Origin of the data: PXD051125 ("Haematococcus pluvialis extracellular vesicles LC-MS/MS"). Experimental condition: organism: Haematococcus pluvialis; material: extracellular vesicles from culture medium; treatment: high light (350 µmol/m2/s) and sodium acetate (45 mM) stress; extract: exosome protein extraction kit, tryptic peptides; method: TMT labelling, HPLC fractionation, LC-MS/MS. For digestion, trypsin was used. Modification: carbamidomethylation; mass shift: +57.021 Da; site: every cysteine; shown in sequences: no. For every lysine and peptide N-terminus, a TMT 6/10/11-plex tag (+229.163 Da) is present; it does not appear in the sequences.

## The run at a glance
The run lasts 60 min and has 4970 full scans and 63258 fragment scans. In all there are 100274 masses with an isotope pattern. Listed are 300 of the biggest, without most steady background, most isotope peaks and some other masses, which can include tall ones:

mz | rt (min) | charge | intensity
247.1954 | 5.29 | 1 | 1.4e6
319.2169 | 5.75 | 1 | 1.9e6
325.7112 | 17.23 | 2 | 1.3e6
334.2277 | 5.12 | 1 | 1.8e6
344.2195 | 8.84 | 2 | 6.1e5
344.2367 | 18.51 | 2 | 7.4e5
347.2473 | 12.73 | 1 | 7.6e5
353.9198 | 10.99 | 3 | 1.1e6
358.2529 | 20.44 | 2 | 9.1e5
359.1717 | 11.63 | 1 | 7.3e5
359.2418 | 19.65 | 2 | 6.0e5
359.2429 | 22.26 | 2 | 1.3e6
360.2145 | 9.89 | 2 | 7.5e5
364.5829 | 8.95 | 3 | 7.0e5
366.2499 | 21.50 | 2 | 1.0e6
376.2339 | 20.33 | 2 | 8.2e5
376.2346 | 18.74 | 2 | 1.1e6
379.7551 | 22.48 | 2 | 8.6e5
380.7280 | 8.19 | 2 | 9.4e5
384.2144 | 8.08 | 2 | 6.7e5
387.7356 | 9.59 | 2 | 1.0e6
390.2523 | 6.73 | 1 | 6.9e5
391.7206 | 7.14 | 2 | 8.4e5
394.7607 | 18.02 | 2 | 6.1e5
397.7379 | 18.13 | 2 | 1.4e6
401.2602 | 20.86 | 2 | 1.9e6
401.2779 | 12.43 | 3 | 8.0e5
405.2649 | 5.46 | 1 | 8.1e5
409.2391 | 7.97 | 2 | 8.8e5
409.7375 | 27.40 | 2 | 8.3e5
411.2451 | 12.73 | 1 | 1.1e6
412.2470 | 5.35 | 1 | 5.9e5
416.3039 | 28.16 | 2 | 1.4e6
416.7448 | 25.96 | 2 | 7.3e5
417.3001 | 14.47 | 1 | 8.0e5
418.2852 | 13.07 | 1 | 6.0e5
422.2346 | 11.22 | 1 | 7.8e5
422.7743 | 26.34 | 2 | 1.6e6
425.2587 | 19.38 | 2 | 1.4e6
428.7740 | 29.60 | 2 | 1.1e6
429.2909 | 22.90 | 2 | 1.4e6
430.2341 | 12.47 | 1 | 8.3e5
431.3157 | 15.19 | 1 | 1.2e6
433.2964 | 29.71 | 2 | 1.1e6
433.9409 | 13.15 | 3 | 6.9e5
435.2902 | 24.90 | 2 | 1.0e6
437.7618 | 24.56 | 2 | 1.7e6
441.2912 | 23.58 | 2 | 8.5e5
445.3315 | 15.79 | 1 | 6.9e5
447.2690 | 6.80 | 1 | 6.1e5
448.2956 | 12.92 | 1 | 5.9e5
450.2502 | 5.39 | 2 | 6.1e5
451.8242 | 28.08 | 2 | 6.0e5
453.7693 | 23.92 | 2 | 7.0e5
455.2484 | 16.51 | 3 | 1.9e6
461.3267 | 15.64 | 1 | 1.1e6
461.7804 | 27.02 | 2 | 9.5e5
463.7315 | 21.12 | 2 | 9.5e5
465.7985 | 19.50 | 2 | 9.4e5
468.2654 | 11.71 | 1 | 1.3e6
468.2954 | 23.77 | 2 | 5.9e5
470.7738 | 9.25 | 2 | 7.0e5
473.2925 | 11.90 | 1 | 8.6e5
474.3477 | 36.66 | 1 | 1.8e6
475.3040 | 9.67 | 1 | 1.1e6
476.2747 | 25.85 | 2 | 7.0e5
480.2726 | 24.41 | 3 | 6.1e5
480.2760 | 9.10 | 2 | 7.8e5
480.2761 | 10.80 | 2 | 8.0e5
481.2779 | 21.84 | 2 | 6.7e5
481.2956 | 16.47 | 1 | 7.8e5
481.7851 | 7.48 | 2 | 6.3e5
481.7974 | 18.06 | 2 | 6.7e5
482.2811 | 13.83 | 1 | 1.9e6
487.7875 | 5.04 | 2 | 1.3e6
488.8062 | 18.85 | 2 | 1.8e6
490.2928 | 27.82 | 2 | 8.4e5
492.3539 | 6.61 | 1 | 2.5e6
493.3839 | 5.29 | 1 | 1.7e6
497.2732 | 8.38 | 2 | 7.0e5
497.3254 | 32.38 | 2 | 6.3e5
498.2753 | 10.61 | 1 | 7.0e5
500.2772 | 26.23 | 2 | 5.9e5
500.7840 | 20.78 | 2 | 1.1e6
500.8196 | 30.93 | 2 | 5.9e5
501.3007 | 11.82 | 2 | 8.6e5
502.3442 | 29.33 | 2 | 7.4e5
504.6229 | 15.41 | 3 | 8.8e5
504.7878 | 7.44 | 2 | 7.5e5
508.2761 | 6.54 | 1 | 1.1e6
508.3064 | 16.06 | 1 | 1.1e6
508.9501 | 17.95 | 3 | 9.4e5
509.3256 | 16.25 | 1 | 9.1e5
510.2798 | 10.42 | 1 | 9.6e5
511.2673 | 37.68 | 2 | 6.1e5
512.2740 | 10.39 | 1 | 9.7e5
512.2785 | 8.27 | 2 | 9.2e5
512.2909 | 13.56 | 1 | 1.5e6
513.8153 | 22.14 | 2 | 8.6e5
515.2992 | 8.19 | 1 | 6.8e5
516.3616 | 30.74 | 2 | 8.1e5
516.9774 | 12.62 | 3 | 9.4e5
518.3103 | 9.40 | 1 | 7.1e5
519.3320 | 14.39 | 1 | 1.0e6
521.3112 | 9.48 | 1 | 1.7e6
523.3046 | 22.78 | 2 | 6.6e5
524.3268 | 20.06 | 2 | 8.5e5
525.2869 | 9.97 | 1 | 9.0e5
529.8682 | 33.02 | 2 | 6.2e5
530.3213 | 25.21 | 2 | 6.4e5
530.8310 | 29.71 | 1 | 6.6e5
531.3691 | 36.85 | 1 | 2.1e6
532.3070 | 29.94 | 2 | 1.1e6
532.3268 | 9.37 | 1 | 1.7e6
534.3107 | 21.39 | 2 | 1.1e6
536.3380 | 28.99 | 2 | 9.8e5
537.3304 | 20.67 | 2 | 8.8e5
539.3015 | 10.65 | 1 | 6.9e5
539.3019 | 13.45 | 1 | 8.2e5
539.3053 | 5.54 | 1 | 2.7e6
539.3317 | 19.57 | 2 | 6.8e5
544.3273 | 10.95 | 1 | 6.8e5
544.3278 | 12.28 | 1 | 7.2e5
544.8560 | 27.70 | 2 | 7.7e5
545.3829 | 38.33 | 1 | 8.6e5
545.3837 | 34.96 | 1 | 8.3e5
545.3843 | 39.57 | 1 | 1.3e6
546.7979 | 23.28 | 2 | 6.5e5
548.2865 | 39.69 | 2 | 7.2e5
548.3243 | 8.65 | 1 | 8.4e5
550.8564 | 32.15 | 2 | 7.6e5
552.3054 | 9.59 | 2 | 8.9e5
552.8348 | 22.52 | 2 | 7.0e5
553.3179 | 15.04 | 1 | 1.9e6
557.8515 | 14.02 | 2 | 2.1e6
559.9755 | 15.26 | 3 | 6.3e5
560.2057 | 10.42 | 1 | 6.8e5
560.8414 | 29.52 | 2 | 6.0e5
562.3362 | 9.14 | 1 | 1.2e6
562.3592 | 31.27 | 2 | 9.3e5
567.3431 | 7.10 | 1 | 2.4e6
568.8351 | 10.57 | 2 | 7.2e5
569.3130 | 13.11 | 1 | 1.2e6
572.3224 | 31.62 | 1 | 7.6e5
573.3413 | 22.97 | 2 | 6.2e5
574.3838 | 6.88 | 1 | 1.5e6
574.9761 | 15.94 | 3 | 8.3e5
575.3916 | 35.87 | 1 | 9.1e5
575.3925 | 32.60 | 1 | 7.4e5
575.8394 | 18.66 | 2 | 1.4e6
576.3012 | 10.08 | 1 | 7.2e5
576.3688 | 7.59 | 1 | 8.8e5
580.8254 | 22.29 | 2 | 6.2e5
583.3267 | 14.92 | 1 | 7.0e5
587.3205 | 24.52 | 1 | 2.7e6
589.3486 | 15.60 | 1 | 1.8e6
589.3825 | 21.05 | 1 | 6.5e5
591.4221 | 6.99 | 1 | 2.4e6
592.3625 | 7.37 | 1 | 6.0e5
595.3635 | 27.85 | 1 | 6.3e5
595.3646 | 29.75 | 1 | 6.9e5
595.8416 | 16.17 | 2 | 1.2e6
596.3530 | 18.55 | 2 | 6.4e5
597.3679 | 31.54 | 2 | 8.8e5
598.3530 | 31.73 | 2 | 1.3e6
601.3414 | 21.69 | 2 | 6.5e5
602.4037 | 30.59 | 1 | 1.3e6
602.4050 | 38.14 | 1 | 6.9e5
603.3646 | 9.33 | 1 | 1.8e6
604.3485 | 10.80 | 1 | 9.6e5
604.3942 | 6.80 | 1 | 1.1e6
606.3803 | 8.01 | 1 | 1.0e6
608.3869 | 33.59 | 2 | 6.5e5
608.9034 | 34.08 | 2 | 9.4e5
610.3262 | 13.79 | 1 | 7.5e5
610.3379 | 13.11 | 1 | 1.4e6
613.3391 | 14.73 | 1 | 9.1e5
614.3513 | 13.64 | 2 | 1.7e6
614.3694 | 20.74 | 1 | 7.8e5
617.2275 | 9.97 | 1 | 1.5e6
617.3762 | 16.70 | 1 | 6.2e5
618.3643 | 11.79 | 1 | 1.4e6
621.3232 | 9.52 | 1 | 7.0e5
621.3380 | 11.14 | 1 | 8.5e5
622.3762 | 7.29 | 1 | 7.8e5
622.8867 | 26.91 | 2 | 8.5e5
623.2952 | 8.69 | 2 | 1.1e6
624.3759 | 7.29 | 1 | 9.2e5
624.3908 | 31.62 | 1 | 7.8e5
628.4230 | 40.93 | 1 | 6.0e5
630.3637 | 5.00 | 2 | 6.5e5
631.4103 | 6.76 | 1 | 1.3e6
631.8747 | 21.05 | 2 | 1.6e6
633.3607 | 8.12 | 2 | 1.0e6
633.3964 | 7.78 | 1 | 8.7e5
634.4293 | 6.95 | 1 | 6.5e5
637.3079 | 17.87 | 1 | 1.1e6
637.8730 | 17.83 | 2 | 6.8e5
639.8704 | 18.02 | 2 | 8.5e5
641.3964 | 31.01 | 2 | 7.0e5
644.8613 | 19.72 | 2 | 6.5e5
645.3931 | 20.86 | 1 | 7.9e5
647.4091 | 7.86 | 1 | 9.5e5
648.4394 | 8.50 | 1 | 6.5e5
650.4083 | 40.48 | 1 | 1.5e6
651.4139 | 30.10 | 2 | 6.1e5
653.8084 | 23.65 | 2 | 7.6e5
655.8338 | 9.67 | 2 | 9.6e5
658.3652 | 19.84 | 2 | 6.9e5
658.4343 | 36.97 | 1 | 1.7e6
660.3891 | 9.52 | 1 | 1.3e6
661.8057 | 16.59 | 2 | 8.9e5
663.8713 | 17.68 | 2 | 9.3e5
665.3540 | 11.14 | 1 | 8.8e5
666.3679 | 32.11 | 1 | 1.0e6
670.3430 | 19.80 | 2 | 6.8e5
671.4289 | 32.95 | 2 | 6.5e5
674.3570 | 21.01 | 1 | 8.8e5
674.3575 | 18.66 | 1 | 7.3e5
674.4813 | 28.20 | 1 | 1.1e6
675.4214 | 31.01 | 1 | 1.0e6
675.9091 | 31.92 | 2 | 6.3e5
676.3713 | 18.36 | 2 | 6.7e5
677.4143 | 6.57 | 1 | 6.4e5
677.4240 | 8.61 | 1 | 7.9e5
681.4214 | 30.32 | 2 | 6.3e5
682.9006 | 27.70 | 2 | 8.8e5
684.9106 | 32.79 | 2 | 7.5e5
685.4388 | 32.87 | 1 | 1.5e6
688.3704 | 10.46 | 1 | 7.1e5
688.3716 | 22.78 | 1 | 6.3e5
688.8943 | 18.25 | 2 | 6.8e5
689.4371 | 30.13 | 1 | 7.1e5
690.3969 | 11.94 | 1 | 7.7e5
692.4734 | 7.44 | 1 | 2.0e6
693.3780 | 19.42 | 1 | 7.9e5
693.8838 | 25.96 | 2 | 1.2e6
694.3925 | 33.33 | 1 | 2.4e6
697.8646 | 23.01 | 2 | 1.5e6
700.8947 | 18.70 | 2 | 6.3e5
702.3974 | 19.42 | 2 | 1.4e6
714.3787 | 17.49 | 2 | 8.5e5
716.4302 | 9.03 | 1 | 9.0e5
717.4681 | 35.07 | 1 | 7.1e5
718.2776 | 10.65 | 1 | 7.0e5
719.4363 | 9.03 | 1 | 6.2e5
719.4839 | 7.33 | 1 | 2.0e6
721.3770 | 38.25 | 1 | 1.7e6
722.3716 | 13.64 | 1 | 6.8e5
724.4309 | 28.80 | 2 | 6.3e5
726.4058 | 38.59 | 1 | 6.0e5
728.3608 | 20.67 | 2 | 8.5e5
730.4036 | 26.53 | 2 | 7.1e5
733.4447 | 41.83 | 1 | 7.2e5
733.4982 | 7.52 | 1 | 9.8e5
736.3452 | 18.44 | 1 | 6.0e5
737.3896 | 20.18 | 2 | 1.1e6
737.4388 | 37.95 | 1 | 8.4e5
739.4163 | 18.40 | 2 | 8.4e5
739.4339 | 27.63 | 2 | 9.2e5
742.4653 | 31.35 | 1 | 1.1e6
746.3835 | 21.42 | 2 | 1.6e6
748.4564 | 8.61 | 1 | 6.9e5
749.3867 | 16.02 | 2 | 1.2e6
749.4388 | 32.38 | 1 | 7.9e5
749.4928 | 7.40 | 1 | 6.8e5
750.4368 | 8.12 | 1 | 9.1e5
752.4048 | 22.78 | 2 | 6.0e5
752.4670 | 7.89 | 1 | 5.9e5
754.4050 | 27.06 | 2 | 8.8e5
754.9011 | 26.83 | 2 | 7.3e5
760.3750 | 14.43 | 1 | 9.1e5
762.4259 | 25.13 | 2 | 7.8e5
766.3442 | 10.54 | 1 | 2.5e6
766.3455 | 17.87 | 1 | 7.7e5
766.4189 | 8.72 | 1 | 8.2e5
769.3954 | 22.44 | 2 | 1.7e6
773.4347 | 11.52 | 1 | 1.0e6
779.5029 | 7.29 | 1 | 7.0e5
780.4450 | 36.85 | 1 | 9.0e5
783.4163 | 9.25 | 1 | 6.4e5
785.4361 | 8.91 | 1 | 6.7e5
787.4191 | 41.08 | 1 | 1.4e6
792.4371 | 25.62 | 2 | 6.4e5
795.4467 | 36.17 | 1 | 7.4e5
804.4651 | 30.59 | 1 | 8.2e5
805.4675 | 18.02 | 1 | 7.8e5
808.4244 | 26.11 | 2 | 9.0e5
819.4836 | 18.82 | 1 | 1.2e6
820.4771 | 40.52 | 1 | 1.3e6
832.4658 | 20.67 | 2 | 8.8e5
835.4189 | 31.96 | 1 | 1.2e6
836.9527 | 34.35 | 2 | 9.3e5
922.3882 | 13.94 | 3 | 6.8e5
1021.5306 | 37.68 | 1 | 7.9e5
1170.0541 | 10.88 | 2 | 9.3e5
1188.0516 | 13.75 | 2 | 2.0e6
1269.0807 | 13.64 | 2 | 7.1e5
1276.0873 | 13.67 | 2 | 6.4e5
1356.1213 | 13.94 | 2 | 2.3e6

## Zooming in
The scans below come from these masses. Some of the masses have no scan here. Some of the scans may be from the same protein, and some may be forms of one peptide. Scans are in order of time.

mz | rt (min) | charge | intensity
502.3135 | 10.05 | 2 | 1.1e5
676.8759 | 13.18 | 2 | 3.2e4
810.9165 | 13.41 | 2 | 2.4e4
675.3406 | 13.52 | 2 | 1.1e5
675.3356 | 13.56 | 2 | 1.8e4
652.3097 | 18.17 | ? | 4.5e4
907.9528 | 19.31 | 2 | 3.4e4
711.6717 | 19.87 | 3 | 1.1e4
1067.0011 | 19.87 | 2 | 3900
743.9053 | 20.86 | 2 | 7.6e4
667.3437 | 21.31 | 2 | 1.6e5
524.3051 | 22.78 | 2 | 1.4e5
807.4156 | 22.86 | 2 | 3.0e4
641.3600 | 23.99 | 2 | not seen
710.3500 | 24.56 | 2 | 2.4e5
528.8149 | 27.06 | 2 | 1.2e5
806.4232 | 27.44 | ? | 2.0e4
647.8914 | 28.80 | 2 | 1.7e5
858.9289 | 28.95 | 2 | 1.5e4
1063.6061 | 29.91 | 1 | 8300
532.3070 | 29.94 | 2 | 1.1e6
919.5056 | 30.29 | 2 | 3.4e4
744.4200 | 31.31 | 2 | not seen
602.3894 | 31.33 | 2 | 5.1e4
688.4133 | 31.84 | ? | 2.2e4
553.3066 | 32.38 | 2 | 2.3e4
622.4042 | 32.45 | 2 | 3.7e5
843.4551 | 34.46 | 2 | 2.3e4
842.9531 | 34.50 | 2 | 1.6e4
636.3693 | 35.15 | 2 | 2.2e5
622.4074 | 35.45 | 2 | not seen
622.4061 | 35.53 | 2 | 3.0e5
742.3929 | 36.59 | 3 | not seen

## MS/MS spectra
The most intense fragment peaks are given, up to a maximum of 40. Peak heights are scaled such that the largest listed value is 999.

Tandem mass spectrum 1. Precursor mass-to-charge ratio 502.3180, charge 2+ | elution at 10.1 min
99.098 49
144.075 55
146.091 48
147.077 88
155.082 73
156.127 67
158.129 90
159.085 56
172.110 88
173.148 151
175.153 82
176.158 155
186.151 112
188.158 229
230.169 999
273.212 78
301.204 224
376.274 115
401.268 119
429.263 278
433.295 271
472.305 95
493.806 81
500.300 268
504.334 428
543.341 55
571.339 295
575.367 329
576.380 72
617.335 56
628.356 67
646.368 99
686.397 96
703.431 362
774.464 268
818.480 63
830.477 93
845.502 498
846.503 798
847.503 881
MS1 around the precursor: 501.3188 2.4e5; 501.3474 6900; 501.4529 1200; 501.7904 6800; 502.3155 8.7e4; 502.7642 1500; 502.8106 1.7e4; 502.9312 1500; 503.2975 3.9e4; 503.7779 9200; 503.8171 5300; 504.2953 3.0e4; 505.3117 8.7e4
Possible identities:
  AAGAAGK | 95%
From: serine--tRNA ligase (HaLaN_15862, A0A699ZKA9, Haematococcus lacustris)
Assigned peaks:
376.274,y1
433.295,y2
504.334,y3
575.367,y4
703.431,y6
301.204,b1
429.263,b3
500.300,b4
571.339,b5
628.356,b6
686.397,y6-NH3
273.212,a1
401.268,a3
472.305,a4
543.341,a5
493.806,precursor-NH3²⁺
230.169,intact tag

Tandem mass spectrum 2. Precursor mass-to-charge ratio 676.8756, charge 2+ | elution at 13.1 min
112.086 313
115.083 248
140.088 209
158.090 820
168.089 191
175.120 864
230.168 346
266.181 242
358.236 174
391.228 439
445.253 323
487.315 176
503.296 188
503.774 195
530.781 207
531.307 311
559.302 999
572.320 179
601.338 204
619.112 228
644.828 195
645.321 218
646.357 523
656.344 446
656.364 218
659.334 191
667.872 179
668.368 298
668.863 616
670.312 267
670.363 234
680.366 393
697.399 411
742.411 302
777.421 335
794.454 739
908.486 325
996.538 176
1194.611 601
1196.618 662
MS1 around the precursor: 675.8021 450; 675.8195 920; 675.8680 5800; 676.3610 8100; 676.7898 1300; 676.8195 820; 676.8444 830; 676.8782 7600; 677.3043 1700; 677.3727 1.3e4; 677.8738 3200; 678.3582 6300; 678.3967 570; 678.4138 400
Possible identities:
  GASNPPPVGATR | 98%
From: Heterogeneous nuclear ribonucleoprotein Q acidic domain-containing protein (HaLaN_14958, A0A6A0A0L1, Haematococcus lacustris)
Assigned peaks:
175.120,y1
503.296,y5
697.399,y7
794.454,y8
908.486,y9
358.236,b2
445.253,b3
559.302,b4
656.364,b5
158.090,y1-NH3
680.366,y7-NH3
777.421,y8-NH3
531.307,a4
667.872,precursor-H2O²⁺
668.368,precursor-NH3²⁺
112.086,immonium R-NH3
230.168,intact tag

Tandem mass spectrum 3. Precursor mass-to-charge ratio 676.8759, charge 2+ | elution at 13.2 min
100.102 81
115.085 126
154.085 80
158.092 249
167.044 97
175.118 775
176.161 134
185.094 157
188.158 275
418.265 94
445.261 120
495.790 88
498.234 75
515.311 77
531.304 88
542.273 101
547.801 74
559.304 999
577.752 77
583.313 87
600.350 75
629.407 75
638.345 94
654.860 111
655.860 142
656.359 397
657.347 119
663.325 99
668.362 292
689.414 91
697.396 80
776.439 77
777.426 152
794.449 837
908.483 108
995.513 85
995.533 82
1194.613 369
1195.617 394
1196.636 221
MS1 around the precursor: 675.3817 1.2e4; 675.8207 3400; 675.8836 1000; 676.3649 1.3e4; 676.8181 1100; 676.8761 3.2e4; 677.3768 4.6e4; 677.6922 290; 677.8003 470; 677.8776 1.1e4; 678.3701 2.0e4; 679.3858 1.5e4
Same precursor as scan 2 and at about the same time. Shared peaks include scan 2's b3, b4, b5, y1, y7, y8 and y9.
Possible identities:
  GASNPPPVGATR | 99%
From: Heterogeneous nuclear ribonucleoprotein Q acidic domain-containing protein (HaLaN_14958, A0A6A0A0L1, Haematococcus lacustris)
Assigned peaks:
175.118,y1
600.350,y6
697.396,y7
794.449,y8
908.483,y9
995.533,y10
445.261,b3
559.304,b4
656.359,b5
158.092,y1-NH3
583.313,y6-NH3
776.439,y8-H2O
777.426,y8-NH3
542.273,b4-NH3
638.345,b5-H2O
668.362,precursor-NH3²⁺

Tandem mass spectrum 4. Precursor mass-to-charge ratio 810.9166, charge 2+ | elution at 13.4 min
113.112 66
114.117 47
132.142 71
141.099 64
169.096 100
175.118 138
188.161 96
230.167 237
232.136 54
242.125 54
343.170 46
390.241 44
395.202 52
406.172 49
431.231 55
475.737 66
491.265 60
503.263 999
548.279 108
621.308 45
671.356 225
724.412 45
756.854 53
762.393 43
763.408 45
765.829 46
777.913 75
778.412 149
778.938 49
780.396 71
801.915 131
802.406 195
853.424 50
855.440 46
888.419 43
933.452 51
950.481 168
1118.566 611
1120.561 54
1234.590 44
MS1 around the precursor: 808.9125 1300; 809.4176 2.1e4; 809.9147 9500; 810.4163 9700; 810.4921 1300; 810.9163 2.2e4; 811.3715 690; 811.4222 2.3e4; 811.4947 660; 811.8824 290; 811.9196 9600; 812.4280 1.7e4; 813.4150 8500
Possible identities:
  ASDPAPPNNPAQGR | 90%
From: rRNA processing protein Rrp5/programmed cell death protein 11 (HaLaN_26130, A0A6A0A5H6, Haematococcus lacustris)
Assigned peaks:
175.118,y1
232.136,y2
431.231,y4
853.424,y8
950.481,y9
475.737,y9²⁺
1118.566,y11
503.263,b3
671.356,b5
343.170,y3-NH3
933.452,y9-NH3
801.915,precursor-H2O²⁺
802.406,precursor-NH3²⁺
169.096,PA internal
230.167,intact tag

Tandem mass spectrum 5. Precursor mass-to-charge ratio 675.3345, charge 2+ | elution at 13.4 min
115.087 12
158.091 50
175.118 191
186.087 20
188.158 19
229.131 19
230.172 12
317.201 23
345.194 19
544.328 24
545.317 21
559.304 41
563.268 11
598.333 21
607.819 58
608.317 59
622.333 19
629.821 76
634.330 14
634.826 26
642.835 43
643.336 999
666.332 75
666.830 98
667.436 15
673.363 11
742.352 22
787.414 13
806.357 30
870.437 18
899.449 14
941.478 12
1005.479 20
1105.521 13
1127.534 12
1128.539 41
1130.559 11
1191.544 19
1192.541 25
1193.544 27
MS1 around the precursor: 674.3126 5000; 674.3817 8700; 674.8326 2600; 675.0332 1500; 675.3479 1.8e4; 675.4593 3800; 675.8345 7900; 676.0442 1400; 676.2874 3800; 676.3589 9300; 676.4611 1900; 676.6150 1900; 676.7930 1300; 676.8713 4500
Possible identities:
  DAM[+15.9949]NEINAAR | 99%
From: PHB domain-containing protein (HaLaN_20326, A0A699ZNU2, Haematococcus lacustris)
Assigned peaks:
175.118,y1
544.328,y5
673.363,y6
787.414,y7
1005.479,y9
345.194,b1
563.268,b3
806.357,b5
158.091,y1-NH3
229.131,y2-NH3
870.437,y8-CH4SO
941.478,y9-CH4SO
742.352,b5-CH4SO
317.201,a1
643.336,precursor-CH4SO²⁺
666.332,precursor-H2O²⁺
666.830,precursor-NH3²⁺
230.172,intact tag

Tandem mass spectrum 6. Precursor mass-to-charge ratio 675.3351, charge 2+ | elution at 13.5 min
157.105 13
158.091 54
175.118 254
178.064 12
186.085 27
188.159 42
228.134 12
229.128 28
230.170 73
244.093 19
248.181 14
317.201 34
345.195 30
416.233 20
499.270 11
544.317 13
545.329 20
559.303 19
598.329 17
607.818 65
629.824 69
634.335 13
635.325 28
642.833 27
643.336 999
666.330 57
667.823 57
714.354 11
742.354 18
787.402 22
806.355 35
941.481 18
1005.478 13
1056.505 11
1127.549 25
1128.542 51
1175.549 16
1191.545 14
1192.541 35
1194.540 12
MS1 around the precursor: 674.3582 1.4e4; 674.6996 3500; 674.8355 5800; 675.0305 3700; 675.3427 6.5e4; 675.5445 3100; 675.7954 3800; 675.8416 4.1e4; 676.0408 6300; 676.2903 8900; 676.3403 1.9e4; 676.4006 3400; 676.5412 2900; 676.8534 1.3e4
Same precursor as scan 5 and at about the same time. Shared peaks include that scan's b1, b5, y1, y5, y7 and y9.
Possible identities:
  DAM[+15.9949]NEINAAR | 99%
From: PHB domain-containing protein (HaLaN_20326, A0A699ZNU2, Haematococcus lacustris)
Assigned peaks:
175.118,y1
544.317,y5
787.402,y7
1005.478,y9
345.195,b1
416.233,b2
806.355,b5
1175.549,b9
158.091,y1-NH3
229.128,y2-NH3
941.481,y9-CH4SO
499.270,b3-CH4SO
742.354,b5-CH4SO
317.201,a1
643.336,precursor-CH4SO²⁺
666.330,precursor-H2O²⁺
230.170,intact tag

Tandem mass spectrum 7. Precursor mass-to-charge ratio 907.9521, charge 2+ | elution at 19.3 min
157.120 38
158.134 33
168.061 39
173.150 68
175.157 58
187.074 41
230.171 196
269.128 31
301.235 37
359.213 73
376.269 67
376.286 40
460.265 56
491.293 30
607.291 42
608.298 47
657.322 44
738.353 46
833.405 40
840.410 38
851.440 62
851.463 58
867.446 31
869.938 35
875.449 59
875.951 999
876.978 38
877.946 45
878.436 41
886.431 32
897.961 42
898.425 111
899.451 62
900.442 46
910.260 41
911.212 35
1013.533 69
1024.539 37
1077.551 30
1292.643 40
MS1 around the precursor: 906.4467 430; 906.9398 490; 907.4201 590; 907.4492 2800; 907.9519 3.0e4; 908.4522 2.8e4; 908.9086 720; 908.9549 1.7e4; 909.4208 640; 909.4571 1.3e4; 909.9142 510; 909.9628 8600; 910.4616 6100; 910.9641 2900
Possible identities:
  ETM[+15.9949]GGATAICSDK | 99%
From: Calcium-transporting ATPase (HaLaN_05579, A0A699YU31, Haematococcus lacustris)
Assigned peaks:
376.269,y1
491.293,y2
738.353,y4
851.440,y5
359.213,b1
460.265,b2
607.291,b3
1077.551,b9
1013.533,b9-CH4SO
875.951,precursor-CH4SO²⁺
899.451,precursor-NH3²⁺

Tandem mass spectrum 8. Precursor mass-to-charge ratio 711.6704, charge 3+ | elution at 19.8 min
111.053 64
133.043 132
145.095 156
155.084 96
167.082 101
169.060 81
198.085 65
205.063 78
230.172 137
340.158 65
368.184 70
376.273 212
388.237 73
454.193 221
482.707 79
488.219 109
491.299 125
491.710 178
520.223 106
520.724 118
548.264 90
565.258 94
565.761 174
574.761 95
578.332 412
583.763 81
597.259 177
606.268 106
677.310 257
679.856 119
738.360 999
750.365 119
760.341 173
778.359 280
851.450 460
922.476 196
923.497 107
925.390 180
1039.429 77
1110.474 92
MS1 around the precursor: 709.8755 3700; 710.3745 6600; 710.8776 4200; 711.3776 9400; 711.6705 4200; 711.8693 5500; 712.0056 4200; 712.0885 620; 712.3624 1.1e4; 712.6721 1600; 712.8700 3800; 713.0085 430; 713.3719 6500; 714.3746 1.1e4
Compared with scan 7, the neutral mass is about 318.10 Da heavier. Shared peaks include scan 7's y1, y2, y4 and y5. Moved by the same mass: that scan's b1 to 677.310 (b4 here), b2 to 778.359 (b5 here), b3 to 925.390 (b6 here).
Possible identities:
  SACETM[+15.9949]GGATAICSDK | 99%
From: Calcium-transporting ATPase (HaLaN_05579, A0A699YU31, Haematococcus lacustris)
Assigned peaks:
376.273,y1
491.299,y2
578.332,y3
738.360,y4
851.450,y5
922.476,y6
606.268,y15³⁺
388.237,b2
548.264,b3
677.310,b4
778.359,b5
925.390,b6
1039.429,b8
1110.474,b9
760.341,b5-H2O
750.365,a5
205.063,M[+15.9949]G internal
133.043,immonium C(cam)

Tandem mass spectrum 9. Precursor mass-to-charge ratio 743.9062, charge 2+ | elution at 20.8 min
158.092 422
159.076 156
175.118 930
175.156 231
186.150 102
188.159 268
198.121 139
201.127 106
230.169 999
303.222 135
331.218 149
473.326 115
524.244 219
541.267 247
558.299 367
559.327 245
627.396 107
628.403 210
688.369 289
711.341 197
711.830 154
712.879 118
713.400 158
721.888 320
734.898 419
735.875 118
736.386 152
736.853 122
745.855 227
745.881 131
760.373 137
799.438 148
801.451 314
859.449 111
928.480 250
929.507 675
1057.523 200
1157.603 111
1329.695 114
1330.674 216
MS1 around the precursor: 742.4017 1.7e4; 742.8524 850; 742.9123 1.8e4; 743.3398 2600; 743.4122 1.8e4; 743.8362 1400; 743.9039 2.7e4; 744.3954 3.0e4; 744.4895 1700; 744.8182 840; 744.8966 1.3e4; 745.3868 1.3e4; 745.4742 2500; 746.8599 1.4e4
Possible identities:
  TVEELQPQGTR | 99%
From: Uncharacterized protein (HaLaN_32010, A0A6A0AKB8, Haematococcus lacustris)
Assigned peaks:
175.118,y1
558.299,y5
799.438,y7
928.480,y8
1057.523,y9
331.218,b1
559.327,b3
688.369,b4
801.451,b5
929.507,b6
158.092,y1-NH3
541.267,y5-NH3
303.222,a1
734.898,precursor-H2O²⁺
159.076,GT internal
230.169,intact tag

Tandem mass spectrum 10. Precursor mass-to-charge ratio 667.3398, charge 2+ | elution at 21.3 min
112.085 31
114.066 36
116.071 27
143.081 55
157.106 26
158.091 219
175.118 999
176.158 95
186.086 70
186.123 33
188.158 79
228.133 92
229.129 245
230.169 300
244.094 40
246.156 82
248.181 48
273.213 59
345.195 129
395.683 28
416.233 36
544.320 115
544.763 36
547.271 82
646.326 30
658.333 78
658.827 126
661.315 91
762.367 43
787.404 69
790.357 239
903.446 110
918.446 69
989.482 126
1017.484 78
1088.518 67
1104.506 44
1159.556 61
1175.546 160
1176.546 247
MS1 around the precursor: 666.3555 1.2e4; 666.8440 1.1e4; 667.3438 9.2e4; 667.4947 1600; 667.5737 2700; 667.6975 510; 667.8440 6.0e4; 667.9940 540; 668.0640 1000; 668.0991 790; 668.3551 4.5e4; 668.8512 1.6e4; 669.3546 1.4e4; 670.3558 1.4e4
Against scan 5, this peptide measures about 15.99 Da lighter. Shared peaks include scan 5's b1, y1, y5 and y7. Moved by the same mass: that scan's b3 to 547.271, b5 to 790.357, y9 to 989.482.
Possible identities:
  DAMNEINAAR | 99%
From: PHB domain-containing protein (HaLaN_20326, A0A699ZNU2, Haematococcus lacustris)
Assigned peaks:
175.118,y1
246.156,y2
544.320,y5
787.404,y7
918.446,y8
989.482,y9
345.195,b1
416.233,b2
547.271,b3
661.315,b4
790.357,b5
903.446,b6
1017.484,b7
1088.518,b8
1159.556,b9
157.106,y1-H2O
158.091,y1-NH3
229.129,y2-NH3
762.367,a5
658.333,precursor-H2O²⁺
658.827,precursor-NH3²⁺
143.081,AA internal
186.086,NA internal
228.133,IN internal
244.094,NE internal
112.085,immonium R-NH3
230.169,intact tag

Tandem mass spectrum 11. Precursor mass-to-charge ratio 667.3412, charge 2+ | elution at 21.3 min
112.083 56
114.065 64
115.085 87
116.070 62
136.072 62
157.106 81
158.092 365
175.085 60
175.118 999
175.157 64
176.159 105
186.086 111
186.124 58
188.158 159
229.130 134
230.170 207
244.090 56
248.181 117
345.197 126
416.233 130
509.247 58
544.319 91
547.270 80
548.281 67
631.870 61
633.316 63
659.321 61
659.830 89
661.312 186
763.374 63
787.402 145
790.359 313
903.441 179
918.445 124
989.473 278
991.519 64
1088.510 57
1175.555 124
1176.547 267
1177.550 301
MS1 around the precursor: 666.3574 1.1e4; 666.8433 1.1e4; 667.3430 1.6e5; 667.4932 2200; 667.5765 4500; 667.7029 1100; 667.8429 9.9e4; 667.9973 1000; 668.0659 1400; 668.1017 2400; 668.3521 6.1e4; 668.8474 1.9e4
Same precursor as scan 10 and at about the same time. Shared peaks include that scan's b5, b6, b8, y1, y5, y7, y8 and y9.
Possible identities:
  DAMNEINAAR | 99%
From: PHB domain-containing protein (HaLaN_20326, A0A699ZNU2, Haematococcus lacustris)
Assigned peaks:
175.118,y1
544.319,y5
787.402,y7
918.445,y8
989.473,y9
345.197,b1
416.233,b2
547.270,b3
661.312,b4
790.359,b5
903.441,b6
1088.510,b8
158.092,y1-NH3
229.130,y2-NH3
633.316,a4
186.086,NA internal
244.090,NE internal
230.170,intact tag

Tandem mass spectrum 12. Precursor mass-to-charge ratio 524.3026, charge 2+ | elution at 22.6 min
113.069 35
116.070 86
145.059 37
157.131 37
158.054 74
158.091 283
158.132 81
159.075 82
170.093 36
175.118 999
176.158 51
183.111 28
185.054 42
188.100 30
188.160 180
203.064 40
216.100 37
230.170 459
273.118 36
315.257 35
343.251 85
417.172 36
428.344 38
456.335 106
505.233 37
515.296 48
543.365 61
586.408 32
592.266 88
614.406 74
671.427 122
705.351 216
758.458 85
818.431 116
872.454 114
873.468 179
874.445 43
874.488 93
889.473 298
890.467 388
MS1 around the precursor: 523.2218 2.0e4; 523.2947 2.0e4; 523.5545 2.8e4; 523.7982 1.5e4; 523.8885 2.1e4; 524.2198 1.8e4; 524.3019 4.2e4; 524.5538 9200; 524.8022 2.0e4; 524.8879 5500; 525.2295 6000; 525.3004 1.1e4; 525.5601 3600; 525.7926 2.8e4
Possible identities:
  LLSAGSDR | 95%
From: U3 small nucleolar RNA-associated 21-like protein (HaLaN_05614, A0A699YJP4, Haematococcus lacustris)
Assigned peaks:
175.118,y1
505.233,y5
592.266,y6
705.351,y7
343.251,b1
456.335,b2
543.365,b3
614.406,b4
671.427,b5
758.458,b6
158.091,y1-NH3
273.118,y2-NH3
417.172,y4-NH3
315.257,a1
428.344,a2
586.408,a4
515.296,precursor-H2O²⁺
145.059,GS internal
159.075,SA internal
185.054,SD-H2O internal
203.064,SD internal
230.170,intact tag

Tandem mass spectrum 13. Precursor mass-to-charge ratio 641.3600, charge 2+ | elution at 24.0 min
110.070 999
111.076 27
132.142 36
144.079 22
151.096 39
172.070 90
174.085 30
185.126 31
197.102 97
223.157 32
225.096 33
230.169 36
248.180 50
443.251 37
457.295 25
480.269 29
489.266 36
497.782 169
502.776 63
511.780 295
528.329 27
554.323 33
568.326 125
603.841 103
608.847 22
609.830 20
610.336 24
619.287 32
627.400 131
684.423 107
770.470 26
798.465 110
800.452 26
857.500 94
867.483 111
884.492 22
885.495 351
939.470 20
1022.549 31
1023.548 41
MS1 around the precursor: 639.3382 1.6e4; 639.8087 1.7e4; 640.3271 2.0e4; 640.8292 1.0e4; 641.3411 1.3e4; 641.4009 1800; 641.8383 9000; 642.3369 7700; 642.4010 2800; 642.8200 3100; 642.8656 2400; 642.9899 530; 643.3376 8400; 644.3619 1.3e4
Possible identities:
  LGGAVGNSHIAG | 99%
From: Low-CO2 inducible (HaLaN_25860, A0A6A0A3Y4, Haematococcus lacustris)
Assigned peaks:
939.470,y11
457.295,b3
528.329,b4
627.400,b5
684.423,b6
798.465,b7
885.495,b8
1022.549,b9
511.780,b9²⁺
568.326,b10²⁺
603.841,b11²⁺
867.483,b8-H2O
502.776,b9-H2O²⁺
770.470,a7
857.500,a8
172.070,GN internal
185.126,IA internal
197.102,SH-CO internal
225.096,SH internal
110.070,immonium H
230.169,intact tag

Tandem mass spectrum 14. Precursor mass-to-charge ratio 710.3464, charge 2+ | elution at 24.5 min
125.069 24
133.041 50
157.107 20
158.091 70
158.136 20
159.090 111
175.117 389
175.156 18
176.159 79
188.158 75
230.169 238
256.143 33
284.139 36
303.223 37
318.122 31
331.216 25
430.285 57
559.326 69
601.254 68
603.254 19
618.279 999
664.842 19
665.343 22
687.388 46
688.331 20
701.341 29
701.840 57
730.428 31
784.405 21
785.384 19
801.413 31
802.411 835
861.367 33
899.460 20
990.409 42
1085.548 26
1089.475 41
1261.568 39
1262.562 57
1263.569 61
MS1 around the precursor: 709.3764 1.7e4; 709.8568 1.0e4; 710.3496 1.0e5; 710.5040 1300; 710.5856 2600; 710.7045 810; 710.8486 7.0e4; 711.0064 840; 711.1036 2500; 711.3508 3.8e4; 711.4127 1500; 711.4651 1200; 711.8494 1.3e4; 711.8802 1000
Possible identities:
  TVEQDPWCR | 99%
From: Calcium-transporting ATPase (HaLaN_05579, A0A699YU31, Haematococcus lacustris)
Assigned peaks:
175.117,y1
618.279,y4
861.367,y6
990.409,y7
1089.475,y8
331.216,b1
430.285,b2
559.326,b3
687.388,b4
802.411,b5
899.460,b6
1085.548,b7
157.107,y1-H2O
158.091,y1-NH3
318.122,y2-NH3
601.254,y4-NH3
784.405,b5-H2O
785.384,b5-NH3
303.223,a1
701.341,precursor-H2O²⁺
701.840,precursor-NH3²⁺
256.143,PW-CO internal
284.139,PW internal
133.041,immonium C(cam)
159.090,immonium W
230.169,intact tag

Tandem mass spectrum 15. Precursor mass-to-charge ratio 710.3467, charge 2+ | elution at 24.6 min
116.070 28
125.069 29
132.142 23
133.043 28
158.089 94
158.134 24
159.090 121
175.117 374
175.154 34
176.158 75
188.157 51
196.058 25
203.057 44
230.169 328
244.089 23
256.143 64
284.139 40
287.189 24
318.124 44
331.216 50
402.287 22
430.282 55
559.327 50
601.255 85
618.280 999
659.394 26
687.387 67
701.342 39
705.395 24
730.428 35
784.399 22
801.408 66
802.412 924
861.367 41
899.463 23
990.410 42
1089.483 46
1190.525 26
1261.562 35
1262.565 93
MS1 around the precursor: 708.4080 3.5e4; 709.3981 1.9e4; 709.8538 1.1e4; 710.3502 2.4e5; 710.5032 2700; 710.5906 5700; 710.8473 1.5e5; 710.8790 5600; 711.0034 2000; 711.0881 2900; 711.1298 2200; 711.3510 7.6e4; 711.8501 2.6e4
Same precursor as scan 14 and at about the same time. The peaks in common include scan 14's b4, b5, b6, y1, y4, y6, y7 and y8.
Possible identities:
  TVEQDPWCR | 99%
From: Calcium-transporting ATPase (HaLaN_05579, A0A699YU31, Haematococcus lacustris)
Assigned peaks:
175.117,y1
618.280,y4
861.367,y6
990.410,y7
1089.483,y8
331.216,b1
430.282,b2
559.327,b3
687.387,b4
802.412,b5
899.463,b6
158.089,y1-NH3
318.124,y2-NH3
601.255,y4-NH3
784.399,b5-H2O
402.287,a2
659.394,a4
701.342,precursor-H2O²⁺
256.143,PW-CO internal
284.139,PW internal
133.043,immonium C(cam)
159.090,immonium W
230.169,intact tag

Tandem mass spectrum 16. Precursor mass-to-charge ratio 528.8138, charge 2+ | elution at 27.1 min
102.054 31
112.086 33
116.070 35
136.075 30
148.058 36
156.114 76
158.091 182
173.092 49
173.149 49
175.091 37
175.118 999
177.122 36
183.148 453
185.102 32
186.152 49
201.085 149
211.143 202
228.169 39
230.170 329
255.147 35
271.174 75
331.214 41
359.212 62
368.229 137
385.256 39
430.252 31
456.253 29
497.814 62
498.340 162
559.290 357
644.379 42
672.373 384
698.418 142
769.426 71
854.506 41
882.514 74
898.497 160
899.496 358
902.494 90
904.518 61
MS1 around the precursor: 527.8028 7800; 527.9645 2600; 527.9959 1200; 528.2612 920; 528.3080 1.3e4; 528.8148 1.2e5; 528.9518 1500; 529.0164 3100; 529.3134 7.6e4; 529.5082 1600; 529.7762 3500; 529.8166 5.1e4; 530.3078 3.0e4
Possible identities:
  EAELPIR | 85%
From: serine--tRNA ligase (HaLaN_15862, A0A699ZKA9, Haematococcus lacustris)
Assigned peaks:
175.118,y1
385.256,y3
498.340,y4
698.418,y6
359.212,b1
430.252,b2
559.290,b3
672.373,b4
769.426,b5
882.514,b6
158.091,y1-NH3
271.174,y2-NH3
368.229,y3-NH3
331.214,a1
644.379,a4
173.092,AE-CO internal
183.148,LP-CO internal
201.085,AE internal
211.143,LP internal
102.054,immonium E
112.086,immonium R-NH3
230.170,intact tag

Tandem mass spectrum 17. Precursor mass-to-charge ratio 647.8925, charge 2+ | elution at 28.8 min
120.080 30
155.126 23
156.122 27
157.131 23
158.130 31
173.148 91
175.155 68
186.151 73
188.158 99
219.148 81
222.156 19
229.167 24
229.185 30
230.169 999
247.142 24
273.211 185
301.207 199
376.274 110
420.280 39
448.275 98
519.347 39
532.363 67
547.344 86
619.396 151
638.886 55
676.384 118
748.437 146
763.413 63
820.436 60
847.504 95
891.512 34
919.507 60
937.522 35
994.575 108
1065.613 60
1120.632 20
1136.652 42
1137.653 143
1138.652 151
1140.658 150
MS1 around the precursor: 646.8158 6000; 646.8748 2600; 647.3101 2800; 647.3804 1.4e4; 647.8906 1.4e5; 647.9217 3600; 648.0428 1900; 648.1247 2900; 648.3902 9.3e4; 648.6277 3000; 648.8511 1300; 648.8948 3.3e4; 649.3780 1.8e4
Possible identities:
  AFVESGVK | 99%
From: Uncharacterized protein (HaLaN_13481, A0A699Z5W0, Haematococcus lacustris)
Assigned peaks:
376.274,y1
532.363,y3
619.396,y4
748.437,y5
847.504,y6
994.575,y7
301.207,b1
448.275,b2
547.344,b3
676.384,b4
763.413,b5
820.436,b6
919.507,b7
273.211,a1
420.280,a2
519.347,a3
891.512,a7
638.886,precursor-H2O²⁺
219.148,FV-CO internal
247.142,FV internal
120.080,immonium F
230.169,intact tag

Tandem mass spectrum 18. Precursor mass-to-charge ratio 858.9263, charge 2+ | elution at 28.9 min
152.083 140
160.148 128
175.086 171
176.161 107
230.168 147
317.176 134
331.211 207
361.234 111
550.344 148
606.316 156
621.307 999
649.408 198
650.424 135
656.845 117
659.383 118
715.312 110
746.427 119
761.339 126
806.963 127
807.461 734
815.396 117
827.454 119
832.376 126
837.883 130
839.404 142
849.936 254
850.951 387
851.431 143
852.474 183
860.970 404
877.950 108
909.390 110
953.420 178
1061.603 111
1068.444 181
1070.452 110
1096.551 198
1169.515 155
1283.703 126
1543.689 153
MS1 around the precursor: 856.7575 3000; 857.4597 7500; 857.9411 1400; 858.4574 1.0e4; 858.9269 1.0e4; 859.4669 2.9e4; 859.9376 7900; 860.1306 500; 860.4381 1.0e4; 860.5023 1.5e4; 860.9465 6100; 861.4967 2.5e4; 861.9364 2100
Possible identities:
  EFDNMSDVSSK | 40%
From: PHB domain-containing protein (HaLaN_20326, A0A699ZNU2, Haematococcus lacustris), if the peptide is right
Assigned peaks:
550.344,y3
649.408,y4
1096.551,y8
621.307,b3
953.420,b6
1068.444,b7
746.427,y5-H2O
849.936,precursor-H2O²⁺
230.168,intact tag

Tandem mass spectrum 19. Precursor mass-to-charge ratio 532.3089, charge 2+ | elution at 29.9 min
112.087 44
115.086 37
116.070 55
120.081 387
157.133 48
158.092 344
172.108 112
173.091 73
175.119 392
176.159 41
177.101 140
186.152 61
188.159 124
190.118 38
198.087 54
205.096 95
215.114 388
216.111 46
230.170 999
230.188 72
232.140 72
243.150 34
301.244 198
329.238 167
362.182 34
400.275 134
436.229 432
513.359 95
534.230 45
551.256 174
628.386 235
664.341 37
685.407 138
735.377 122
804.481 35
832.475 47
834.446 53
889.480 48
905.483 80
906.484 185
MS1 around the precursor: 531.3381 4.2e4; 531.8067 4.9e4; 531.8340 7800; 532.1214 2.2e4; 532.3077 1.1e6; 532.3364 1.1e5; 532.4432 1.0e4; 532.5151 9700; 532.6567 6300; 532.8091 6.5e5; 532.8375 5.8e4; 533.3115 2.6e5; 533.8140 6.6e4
Possible identities:
  IGIN[+0.9840]GFGR | 99%
From: Glyceraldehyde-3-phosphate dehydrogenase (HaLaN_27953, A0A6A0AB96, Haematococcus lacustris)
Assigned peaks:
175.119,y1
232.140,y2
436.229,y4
551.256,y5
664.341,y6
400.275,b2
513.359,b3
628.386,b4
685.407,b5
832.475,b6
158.092,y1-NH3
215.114,y2-NH3
362.182,y3-NH3
534.230,y5-NH3
804.481,a6
177.101,GF-CO internal
205.096,GF internal
112.087,immonium R-NH3
120.081,immonium F
230.170,intact tag

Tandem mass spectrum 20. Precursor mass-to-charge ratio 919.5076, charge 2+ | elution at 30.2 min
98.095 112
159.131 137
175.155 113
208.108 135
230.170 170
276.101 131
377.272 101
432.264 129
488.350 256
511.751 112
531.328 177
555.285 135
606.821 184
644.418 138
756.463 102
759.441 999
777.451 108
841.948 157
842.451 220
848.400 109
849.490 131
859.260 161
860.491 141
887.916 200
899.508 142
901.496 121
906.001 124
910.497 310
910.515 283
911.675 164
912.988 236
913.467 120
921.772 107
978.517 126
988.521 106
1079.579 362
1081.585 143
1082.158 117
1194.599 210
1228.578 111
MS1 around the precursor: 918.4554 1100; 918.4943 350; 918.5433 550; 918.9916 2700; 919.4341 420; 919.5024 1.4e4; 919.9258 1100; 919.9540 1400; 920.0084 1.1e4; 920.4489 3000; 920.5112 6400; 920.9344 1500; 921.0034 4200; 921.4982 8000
Possible identities:
  TTVIDTESGSELK | 99%
From: A2M domain-containing protein (HaLaN_13399, A0A699ZM62, Haematococcus lacustris)
Assigned peaks:
849.490,y6
978.517,y7
1079.579,y8
1194.599,y9
432.264,b2
531.328,b3
644.418,b4
759.441,b5
860.491,b6
910.515,precursor-H2O²⁺
230.170,intact tag

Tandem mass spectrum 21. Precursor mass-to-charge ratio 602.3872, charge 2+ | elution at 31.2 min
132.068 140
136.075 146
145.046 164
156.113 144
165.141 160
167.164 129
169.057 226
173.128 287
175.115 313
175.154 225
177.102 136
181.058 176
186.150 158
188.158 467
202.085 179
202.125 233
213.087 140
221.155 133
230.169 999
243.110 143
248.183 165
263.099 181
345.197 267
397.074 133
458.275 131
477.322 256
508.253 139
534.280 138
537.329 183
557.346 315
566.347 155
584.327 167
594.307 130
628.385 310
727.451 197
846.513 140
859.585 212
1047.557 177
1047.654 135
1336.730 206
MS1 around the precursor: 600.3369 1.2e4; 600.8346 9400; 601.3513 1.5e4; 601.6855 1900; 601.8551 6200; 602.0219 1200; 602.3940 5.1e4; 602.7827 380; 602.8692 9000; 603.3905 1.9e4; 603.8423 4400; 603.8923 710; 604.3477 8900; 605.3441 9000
Possible identities:
  DLVAVTK | 95%
From: Low-CO2 inducible (HaLaN_25860, A0A6A0A3Y4, Haematococcus lacustris)
Assigned peaks:
477.322,y2
859.585,y6
345.197,b1
458.275,b2
557.346,b3
628.385,b4
727.451,b5
230.169,intact tag

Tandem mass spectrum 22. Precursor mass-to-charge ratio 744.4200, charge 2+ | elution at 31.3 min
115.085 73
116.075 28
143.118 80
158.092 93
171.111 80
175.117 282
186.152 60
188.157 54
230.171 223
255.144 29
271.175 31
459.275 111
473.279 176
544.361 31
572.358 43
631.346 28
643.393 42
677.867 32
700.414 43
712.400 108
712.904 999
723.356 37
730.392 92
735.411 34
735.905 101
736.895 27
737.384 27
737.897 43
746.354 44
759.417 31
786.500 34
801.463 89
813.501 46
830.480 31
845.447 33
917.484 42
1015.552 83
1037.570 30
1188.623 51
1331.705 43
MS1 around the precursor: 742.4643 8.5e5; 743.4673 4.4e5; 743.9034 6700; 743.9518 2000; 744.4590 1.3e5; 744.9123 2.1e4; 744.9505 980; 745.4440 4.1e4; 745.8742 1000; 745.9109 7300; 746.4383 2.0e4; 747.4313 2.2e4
Possible identities:
  AASIAGISDQGLR | 99%
From: J domain-containing protein (HaLaN_22825, A0A6A0A0S0, Haematococcus lacustris)
Assigned peaks:
175.117,y1
473.279,y4
845.447,y8
459.275,b3
572.358,b4
643.393,b5
700.414,b6
813.501,b7
1015.552,b9
158.092,y1-NH3
271.175,y2-NH3
544.361,a4
735.411,precursor-H2O²⁺
735.905,precursor-NH3²⁺

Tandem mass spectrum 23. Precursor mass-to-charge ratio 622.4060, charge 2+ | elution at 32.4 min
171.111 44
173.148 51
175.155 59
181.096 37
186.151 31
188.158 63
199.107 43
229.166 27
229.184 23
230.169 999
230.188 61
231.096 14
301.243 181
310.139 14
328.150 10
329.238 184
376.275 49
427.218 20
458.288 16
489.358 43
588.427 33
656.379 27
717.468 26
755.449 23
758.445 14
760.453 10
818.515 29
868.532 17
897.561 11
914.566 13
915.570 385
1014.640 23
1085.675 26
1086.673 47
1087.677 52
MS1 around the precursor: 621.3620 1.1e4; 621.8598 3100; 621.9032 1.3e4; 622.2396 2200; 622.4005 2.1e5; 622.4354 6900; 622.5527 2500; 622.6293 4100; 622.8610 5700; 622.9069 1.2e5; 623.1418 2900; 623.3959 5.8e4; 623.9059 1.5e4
Possible identities:
  VPTEVIK | 95%
From: Uncharacterized protein (HaLaN_07663, A0A699YZI5, Haematococcus lacustris)
Assigned peaks:
376.275,y1
489.358,y2
588.427,y3
717.468,y4
818.515,y5
915.570,y6
458.288,y6²⁺
329.238,b1
656.379,b4
755.449,b5
868.532,b6
897.561,y6-H2O
301.243,a1
310.139,PTE-H2O internal
328.150,PTE internal
427.218,PTEV internal
230.169,intact tag

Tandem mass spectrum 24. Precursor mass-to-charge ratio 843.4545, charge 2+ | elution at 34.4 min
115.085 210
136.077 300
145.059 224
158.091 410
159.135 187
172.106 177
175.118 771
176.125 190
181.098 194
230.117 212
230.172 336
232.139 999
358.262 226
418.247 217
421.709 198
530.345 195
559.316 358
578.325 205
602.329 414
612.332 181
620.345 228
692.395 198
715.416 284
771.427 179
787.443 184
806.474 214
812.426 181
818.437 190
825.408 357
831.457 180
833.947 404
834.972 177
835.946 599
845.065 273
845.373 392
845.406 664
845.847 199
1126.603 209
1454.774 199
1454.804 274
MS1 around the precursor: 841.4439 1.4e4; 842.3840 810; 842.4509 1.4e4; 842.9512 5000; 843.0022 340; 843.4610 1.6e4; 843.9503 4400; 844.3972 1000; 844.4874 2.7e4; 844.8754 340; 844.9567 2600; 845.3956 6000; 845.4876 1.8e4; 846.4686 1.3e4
Possible identities:
  GVSELQPGELVDGR as its M+1 isotope | 80%
From: rRNA processing protein Rrp5/programmed cell death protein 11 (HaLaN_26130, A0A6A0A5H6, Haematococcus lacustris), if the peptide is right
Assigned peaks:
175.118,y1
232.139,y2
559.316,y5
602.329,b4
715.416,b5
158.091,y1-NH3
825.408,y8-NH3
358.262,a2
833.947,precursor-H2O²⁺

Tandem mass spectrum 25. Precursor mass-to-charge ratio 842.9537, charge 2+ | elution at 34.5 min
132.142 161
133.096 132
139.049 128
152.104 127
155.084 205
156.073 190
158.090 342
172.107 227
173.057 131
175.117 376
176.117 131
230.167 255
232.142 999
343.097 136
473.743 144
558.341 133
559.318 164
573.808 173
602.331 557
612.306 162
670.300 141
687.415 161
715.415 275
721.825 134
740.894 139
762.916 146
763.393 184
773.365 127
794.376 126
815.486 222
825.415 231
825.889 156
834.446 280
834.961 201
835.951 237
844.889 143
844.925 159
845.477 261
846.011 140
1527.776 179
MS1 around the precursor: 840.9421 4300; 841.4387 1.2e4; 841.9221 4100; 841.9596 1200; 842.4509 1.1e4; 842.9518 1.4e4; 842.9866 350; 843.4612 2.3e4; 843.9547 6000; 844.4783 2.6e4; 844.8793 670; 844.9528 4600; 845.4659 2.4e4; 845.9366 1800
Possible identities:
  GVSELQPGELVDGR | 70%
From: rRNA processing protein Rrp5/programmed cell death protein 11 (HaLaN_26130, A0A6A0A5H6, Haematococcus lacustris), if the peptide is right
Assigned peaks:
175.117,y1
232.142,y2
559.318,y5
602.331,b4
715.415,b5
158.090,y1-NH3
825.415,y8-NH3
834.446,precursor-NH3²⁺
230.167,intact tag

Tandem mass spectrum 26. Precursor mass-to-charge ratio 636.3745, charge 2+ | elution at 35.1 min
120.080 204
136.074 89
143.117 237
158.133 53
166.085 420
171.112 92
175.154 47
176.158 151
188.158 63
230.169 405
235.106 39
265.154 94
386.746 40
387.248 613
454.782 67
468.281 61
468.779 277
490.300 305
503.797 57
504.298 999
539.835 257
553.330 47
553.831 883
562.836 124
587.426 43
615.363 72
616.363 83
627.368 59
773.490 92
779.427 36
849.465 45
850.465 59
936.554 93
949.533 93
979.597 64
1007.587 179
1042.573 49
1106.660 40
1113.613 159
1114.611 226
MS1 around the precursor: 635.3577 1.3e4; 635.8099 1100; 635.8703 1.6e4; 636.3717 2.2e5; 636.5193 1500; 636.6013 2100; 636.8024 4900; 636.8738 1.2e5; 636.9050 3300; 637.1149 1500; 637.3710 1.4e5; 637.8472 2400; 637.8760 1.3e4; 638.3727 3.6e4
Possible identities:
  KADYAVF | 95%
From: Low-CO2 inducible (HaLaN_25860, A0A6A0A3Y4, Haematococcus lacustris)
Assigned peaks:
166.085,y1
265.154,y2
587.426,b1
773.490,b3
936.554,b4
468.779,b4²⁺
1007.587,b5
504.298,b5²⁺
1106.660,b6
553.831,b6²⁺
979.597,a5
627.368,precursor-H2O²⁺
143.117,AV-CO internal
171.112,AV internal
235.106,YA internal
120.080,immonium F
136.074,immonium Y
230.169,intact tag

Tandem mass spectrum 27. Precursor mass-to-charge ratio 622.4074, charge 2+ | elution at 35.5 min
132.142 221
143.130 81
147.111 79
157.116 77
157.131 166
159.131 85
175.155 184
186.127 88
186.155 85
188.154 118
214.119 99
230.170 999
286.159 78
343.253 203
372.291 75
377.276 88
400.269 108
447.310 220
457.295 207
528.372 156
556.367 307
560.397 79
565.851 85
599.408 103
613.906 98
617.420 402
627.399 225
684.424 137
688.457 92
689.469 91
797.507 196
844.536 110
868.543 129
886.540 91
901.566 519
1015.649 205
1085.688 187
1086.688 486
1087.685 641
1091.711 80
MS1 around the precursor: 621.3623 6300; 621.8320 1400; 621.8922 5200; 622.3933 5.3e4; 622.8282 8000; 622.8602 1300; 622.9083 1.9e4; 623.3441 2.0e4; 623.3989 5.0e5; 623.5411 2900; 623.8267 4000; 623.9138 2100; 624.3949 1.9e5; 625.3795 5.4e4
Possible identities:
  LGGVAGLAK | 99%
From: Calcium-transporting ATPase (HaLaN_05579, A0A699YU31, Haematococcus lacustris)
Assigned peaks:
447.310,y2
560.397,y3
617.420,y4
688.457,y5
844.536,y7
901.566,y8
343.253,b1
400.269,b2
457.295,b3
556.367,b4
627.399,b5
684.424,b6
797.507,b7
868.543,b8
599.408,y4-H2O
528.372,a4
613.906,precursor-NH3²⁺
214.119,GGV internal
230.170,intact tag

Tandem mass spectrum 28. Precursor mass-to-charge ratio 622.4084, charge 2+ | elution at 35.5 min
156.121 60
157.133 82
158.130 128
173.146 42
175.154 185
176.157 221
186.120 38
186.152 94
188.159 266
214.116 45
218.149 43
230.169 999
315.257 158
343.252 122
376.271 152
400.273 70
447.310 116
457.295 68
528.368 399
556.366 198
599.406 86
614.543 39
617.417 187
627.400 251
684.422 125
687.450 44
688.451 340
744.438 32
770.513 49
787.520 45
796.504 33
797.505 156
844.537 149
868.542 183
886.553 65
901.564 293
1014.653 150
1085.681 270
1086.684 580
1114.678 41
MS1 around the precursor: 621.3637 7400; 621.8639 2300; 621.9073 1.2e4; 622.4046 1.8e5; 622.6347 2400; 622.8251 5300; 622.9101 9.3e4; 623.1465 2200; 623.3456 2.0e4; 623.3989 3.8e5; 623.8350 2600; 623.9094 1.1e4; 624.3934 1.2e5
The same precursor as scan 27 and at about the same time. Shared peaks include that scan's b6, b7, b8, y2, y4, y5, y7 and y8.
Possible identities:
  LGGVAGLAK | 99%
From: Calcium-transporting ATPase (HaLaN_05579, A0A699YU31, Haematococcus lacustris)
Assigned peaks:
376.271,y1
447.310,y2
617.417,y4
688.451,y5
787.520,y6
844.537,y7
901.564,y8
343.252,b1
400.273,b2
457.295,b3
556.366,b4
627.400,b5
684.422,b6
797.505,b7
868.542,b8
599.406,y4-H2O
315.257,a1
528.368,a4
214.116,GGV internal
230.169,intact tag

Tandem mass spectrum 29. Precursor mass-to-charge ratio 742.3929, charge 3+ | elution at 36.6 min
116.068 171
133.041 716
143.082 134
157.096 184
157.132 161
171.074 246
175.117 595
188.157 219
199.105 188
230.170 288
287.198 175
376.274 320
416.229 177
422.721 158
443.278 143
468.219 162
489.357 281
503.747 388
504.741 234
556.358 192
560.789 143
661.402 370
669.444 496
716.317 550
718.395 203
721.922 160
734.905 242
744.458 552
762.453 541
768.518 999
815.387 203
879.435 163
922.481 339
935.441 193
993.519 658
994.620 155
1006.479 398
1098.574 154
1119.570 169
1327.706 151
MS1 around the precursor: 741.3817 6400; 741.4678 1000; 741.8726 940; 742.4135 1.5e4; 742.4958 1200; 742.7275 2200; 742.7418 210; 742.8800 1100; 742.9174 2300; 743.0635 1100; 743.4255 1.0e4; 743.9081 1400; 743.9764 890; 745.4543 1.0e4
Possible identities:
  AATSSACGALIACTGDLK | 99%
From: Low-CO2 inducible (HaLaN_25860, A0A6A0A3Y4, Haematococcus lacustris)
Assigned peaks:
376.274,y1
489.357,y2
661.402,y4
762.453,y5
922.481,y6
993.519,y7
718.395,b6
935.441,b8
1006.479,b9
1119.570,b10
133.041,immonium C(cam)
230.170,intact tag
Probably co-isolated: GVGLLVPEDEAR/2 at m/z 742.42, with y1 175.117, b3 443.278, b5 669.444, y6 716.317, b6 768.518, y7 815.387, y10 1098.574

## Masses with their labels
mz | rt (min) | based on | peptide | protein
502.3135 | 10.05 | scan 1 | AAGAAGK | serine--tRNA ligase (A0A699ZKA9)
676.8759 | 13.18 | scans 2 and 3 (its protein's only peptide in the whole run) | GASNPPPVGATR | Heterogeneous nuclear ribonucleoprotein Q acidic domain-containing protein (A0A6A0A0L1) (rests on one peptide)
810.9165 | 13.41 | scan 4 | ASDPAPPNNPAQGR | rRNA processing protein Rrp5/programmed cell death protein 11 (A0A6A0A5H6)
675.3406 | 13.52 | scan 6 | DAM[+15.9949]NEINAAR | PHB domain-containing protein (A0A699ZNU2)
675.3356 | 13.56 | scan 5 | DAM[+15.9949]NEINAAR | PHB domain-containing protein (A0A699ZNU2)
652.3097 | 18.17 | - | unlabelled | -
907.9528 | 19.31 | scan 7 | ETM[+15.9949]GGATAICSDK | Calcium-transporting ATPase (A0A699YU31)
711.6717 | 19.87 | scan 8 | SACETM[+15.9949]GGATAICSDK | Calcium-transporting ATPase (A0A699YU31)
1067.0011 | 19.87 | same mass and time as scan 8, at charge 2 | SACETM[+15.9949]GGATAICSDK | Calcium-transporting ATPase (A0A699YU31)
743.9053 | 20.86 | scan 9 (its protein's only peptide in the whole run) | TVEELQPQGTR | Uncharacterized protein (A0A6A0AKB8) (rests on one peptide)
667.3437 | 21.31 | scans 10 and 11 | DAMNEINAAR | PHB domain-containing protein (A0A699ZNU2)
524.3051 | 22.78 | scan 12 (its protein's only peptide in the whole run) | LLSAGSDR | U3 small nucleolar RNA-associated 21-like protein (A0A699YJP4) (rests on one peptide)
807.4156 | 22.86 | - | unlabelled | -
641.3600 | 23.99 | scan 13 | LGGAVGNSHIAG | Low-CO2 inducible (A0A6A0A3Y4)
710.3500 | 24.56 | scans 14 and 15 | TVEQDPWCR | Calcium-transporting ATPase (A0A699YU31)
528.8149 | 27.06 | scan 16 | EAELPIR | serine--tRNA ligase (A0A699ZKA9)
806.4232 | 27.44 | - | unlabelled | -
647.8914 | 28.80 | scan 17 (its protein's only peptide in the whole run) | AFVESGVK | Uncharacterized protein (A0A699Z5W0) (rests on one peptide)
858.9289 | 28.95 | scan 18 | EFDNMSDVSSK (only a guess) | PHB domain-containing protein (A0A699ZNU2), if the peptide is right
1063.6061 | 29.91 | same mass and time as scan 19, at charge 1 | IGIN[+0.9840]GFGR | Glyceraldehyde-3-phosphate dehydrogenase (A0A6A0AB96)
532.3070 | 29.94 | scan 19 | IGIN[+0.9840]GFGR | Glyceraldehyde-3-phosphate dehydrogenase (A0A6A0AB96)
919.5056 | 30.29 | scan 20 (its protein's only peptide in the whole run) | TTVIDTESGSELK | A2M domain-containing protein (A0A699ZM62) (rests on one peptide)
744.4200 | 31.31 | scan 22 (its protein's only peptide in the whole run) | AASIAGISDQGLR | J domain-containing protein (A0A6A0A0S0) (rests on one peptide)
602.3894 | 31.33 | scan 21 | DLVAVTK | Low-CO2 inducible (A0A6A0A3Y4)
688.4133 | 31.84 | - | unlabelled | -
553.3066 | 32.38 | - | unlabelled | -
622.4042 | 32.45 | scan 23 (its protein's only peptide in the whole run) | VPTEVIK | Uncharacterized protein (A0A699YZI5) (rests on one peptide)
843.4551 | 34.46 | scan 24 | GVSELQPGELVDGR as its M+1 isotope (uncertain) | rRNA processing protein Rrp5/programmed cell death protein 11 (A0A6A0A5H6), if the peptide is right
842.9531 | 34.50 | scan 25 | GVSELQPGELVDGR (uncertain) | rRNA processing protein Rrp5/programmed cell death protein 11 (A0A6A0A5H6), if the peptide is right
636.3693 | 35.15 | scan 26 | KADYAVF | Low-CO2 inducible (A0A6A0A3Y4)
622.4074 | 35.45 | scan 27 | LGGVAGLAK | Calcium-transporting ATPase (A0A699YU31)
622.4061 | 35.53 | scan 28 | LGGVAGLAK | Calcium-transporting ATPase (A0A699YU31)
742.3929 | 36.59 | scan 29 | AATSSACGALIACTGDLK | Low-CO2 inducible (A0A6A0A3Y4)

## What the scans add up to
- Scans 1 and 16: 2 peptides of serine--tRNA ligase (HaLaN_15862, A0A699ZKA9, Haematococcus lacustris). These scans cover residues 337-343 and 357-363 of its 441 residues.
- Scans 7, 8, 14, 15, 27 and 28: 4 peptides of Calcium-transporting ATPase (HaLaN_05579, A0A699YU31, Haematococcus lacustris). These scans cover residues 42-50, 223-231 and 363-378 of its 379 residues.
- Scans 13, 21, 26 and 29: 4 peptides of Low-CO2 inducible (HaLaN_25860, A0A6A0A3Y4, Haematococcus lacustris). These scans cover residues 218-235, 278-284, 306-312 and 399-410 of its 457 residues.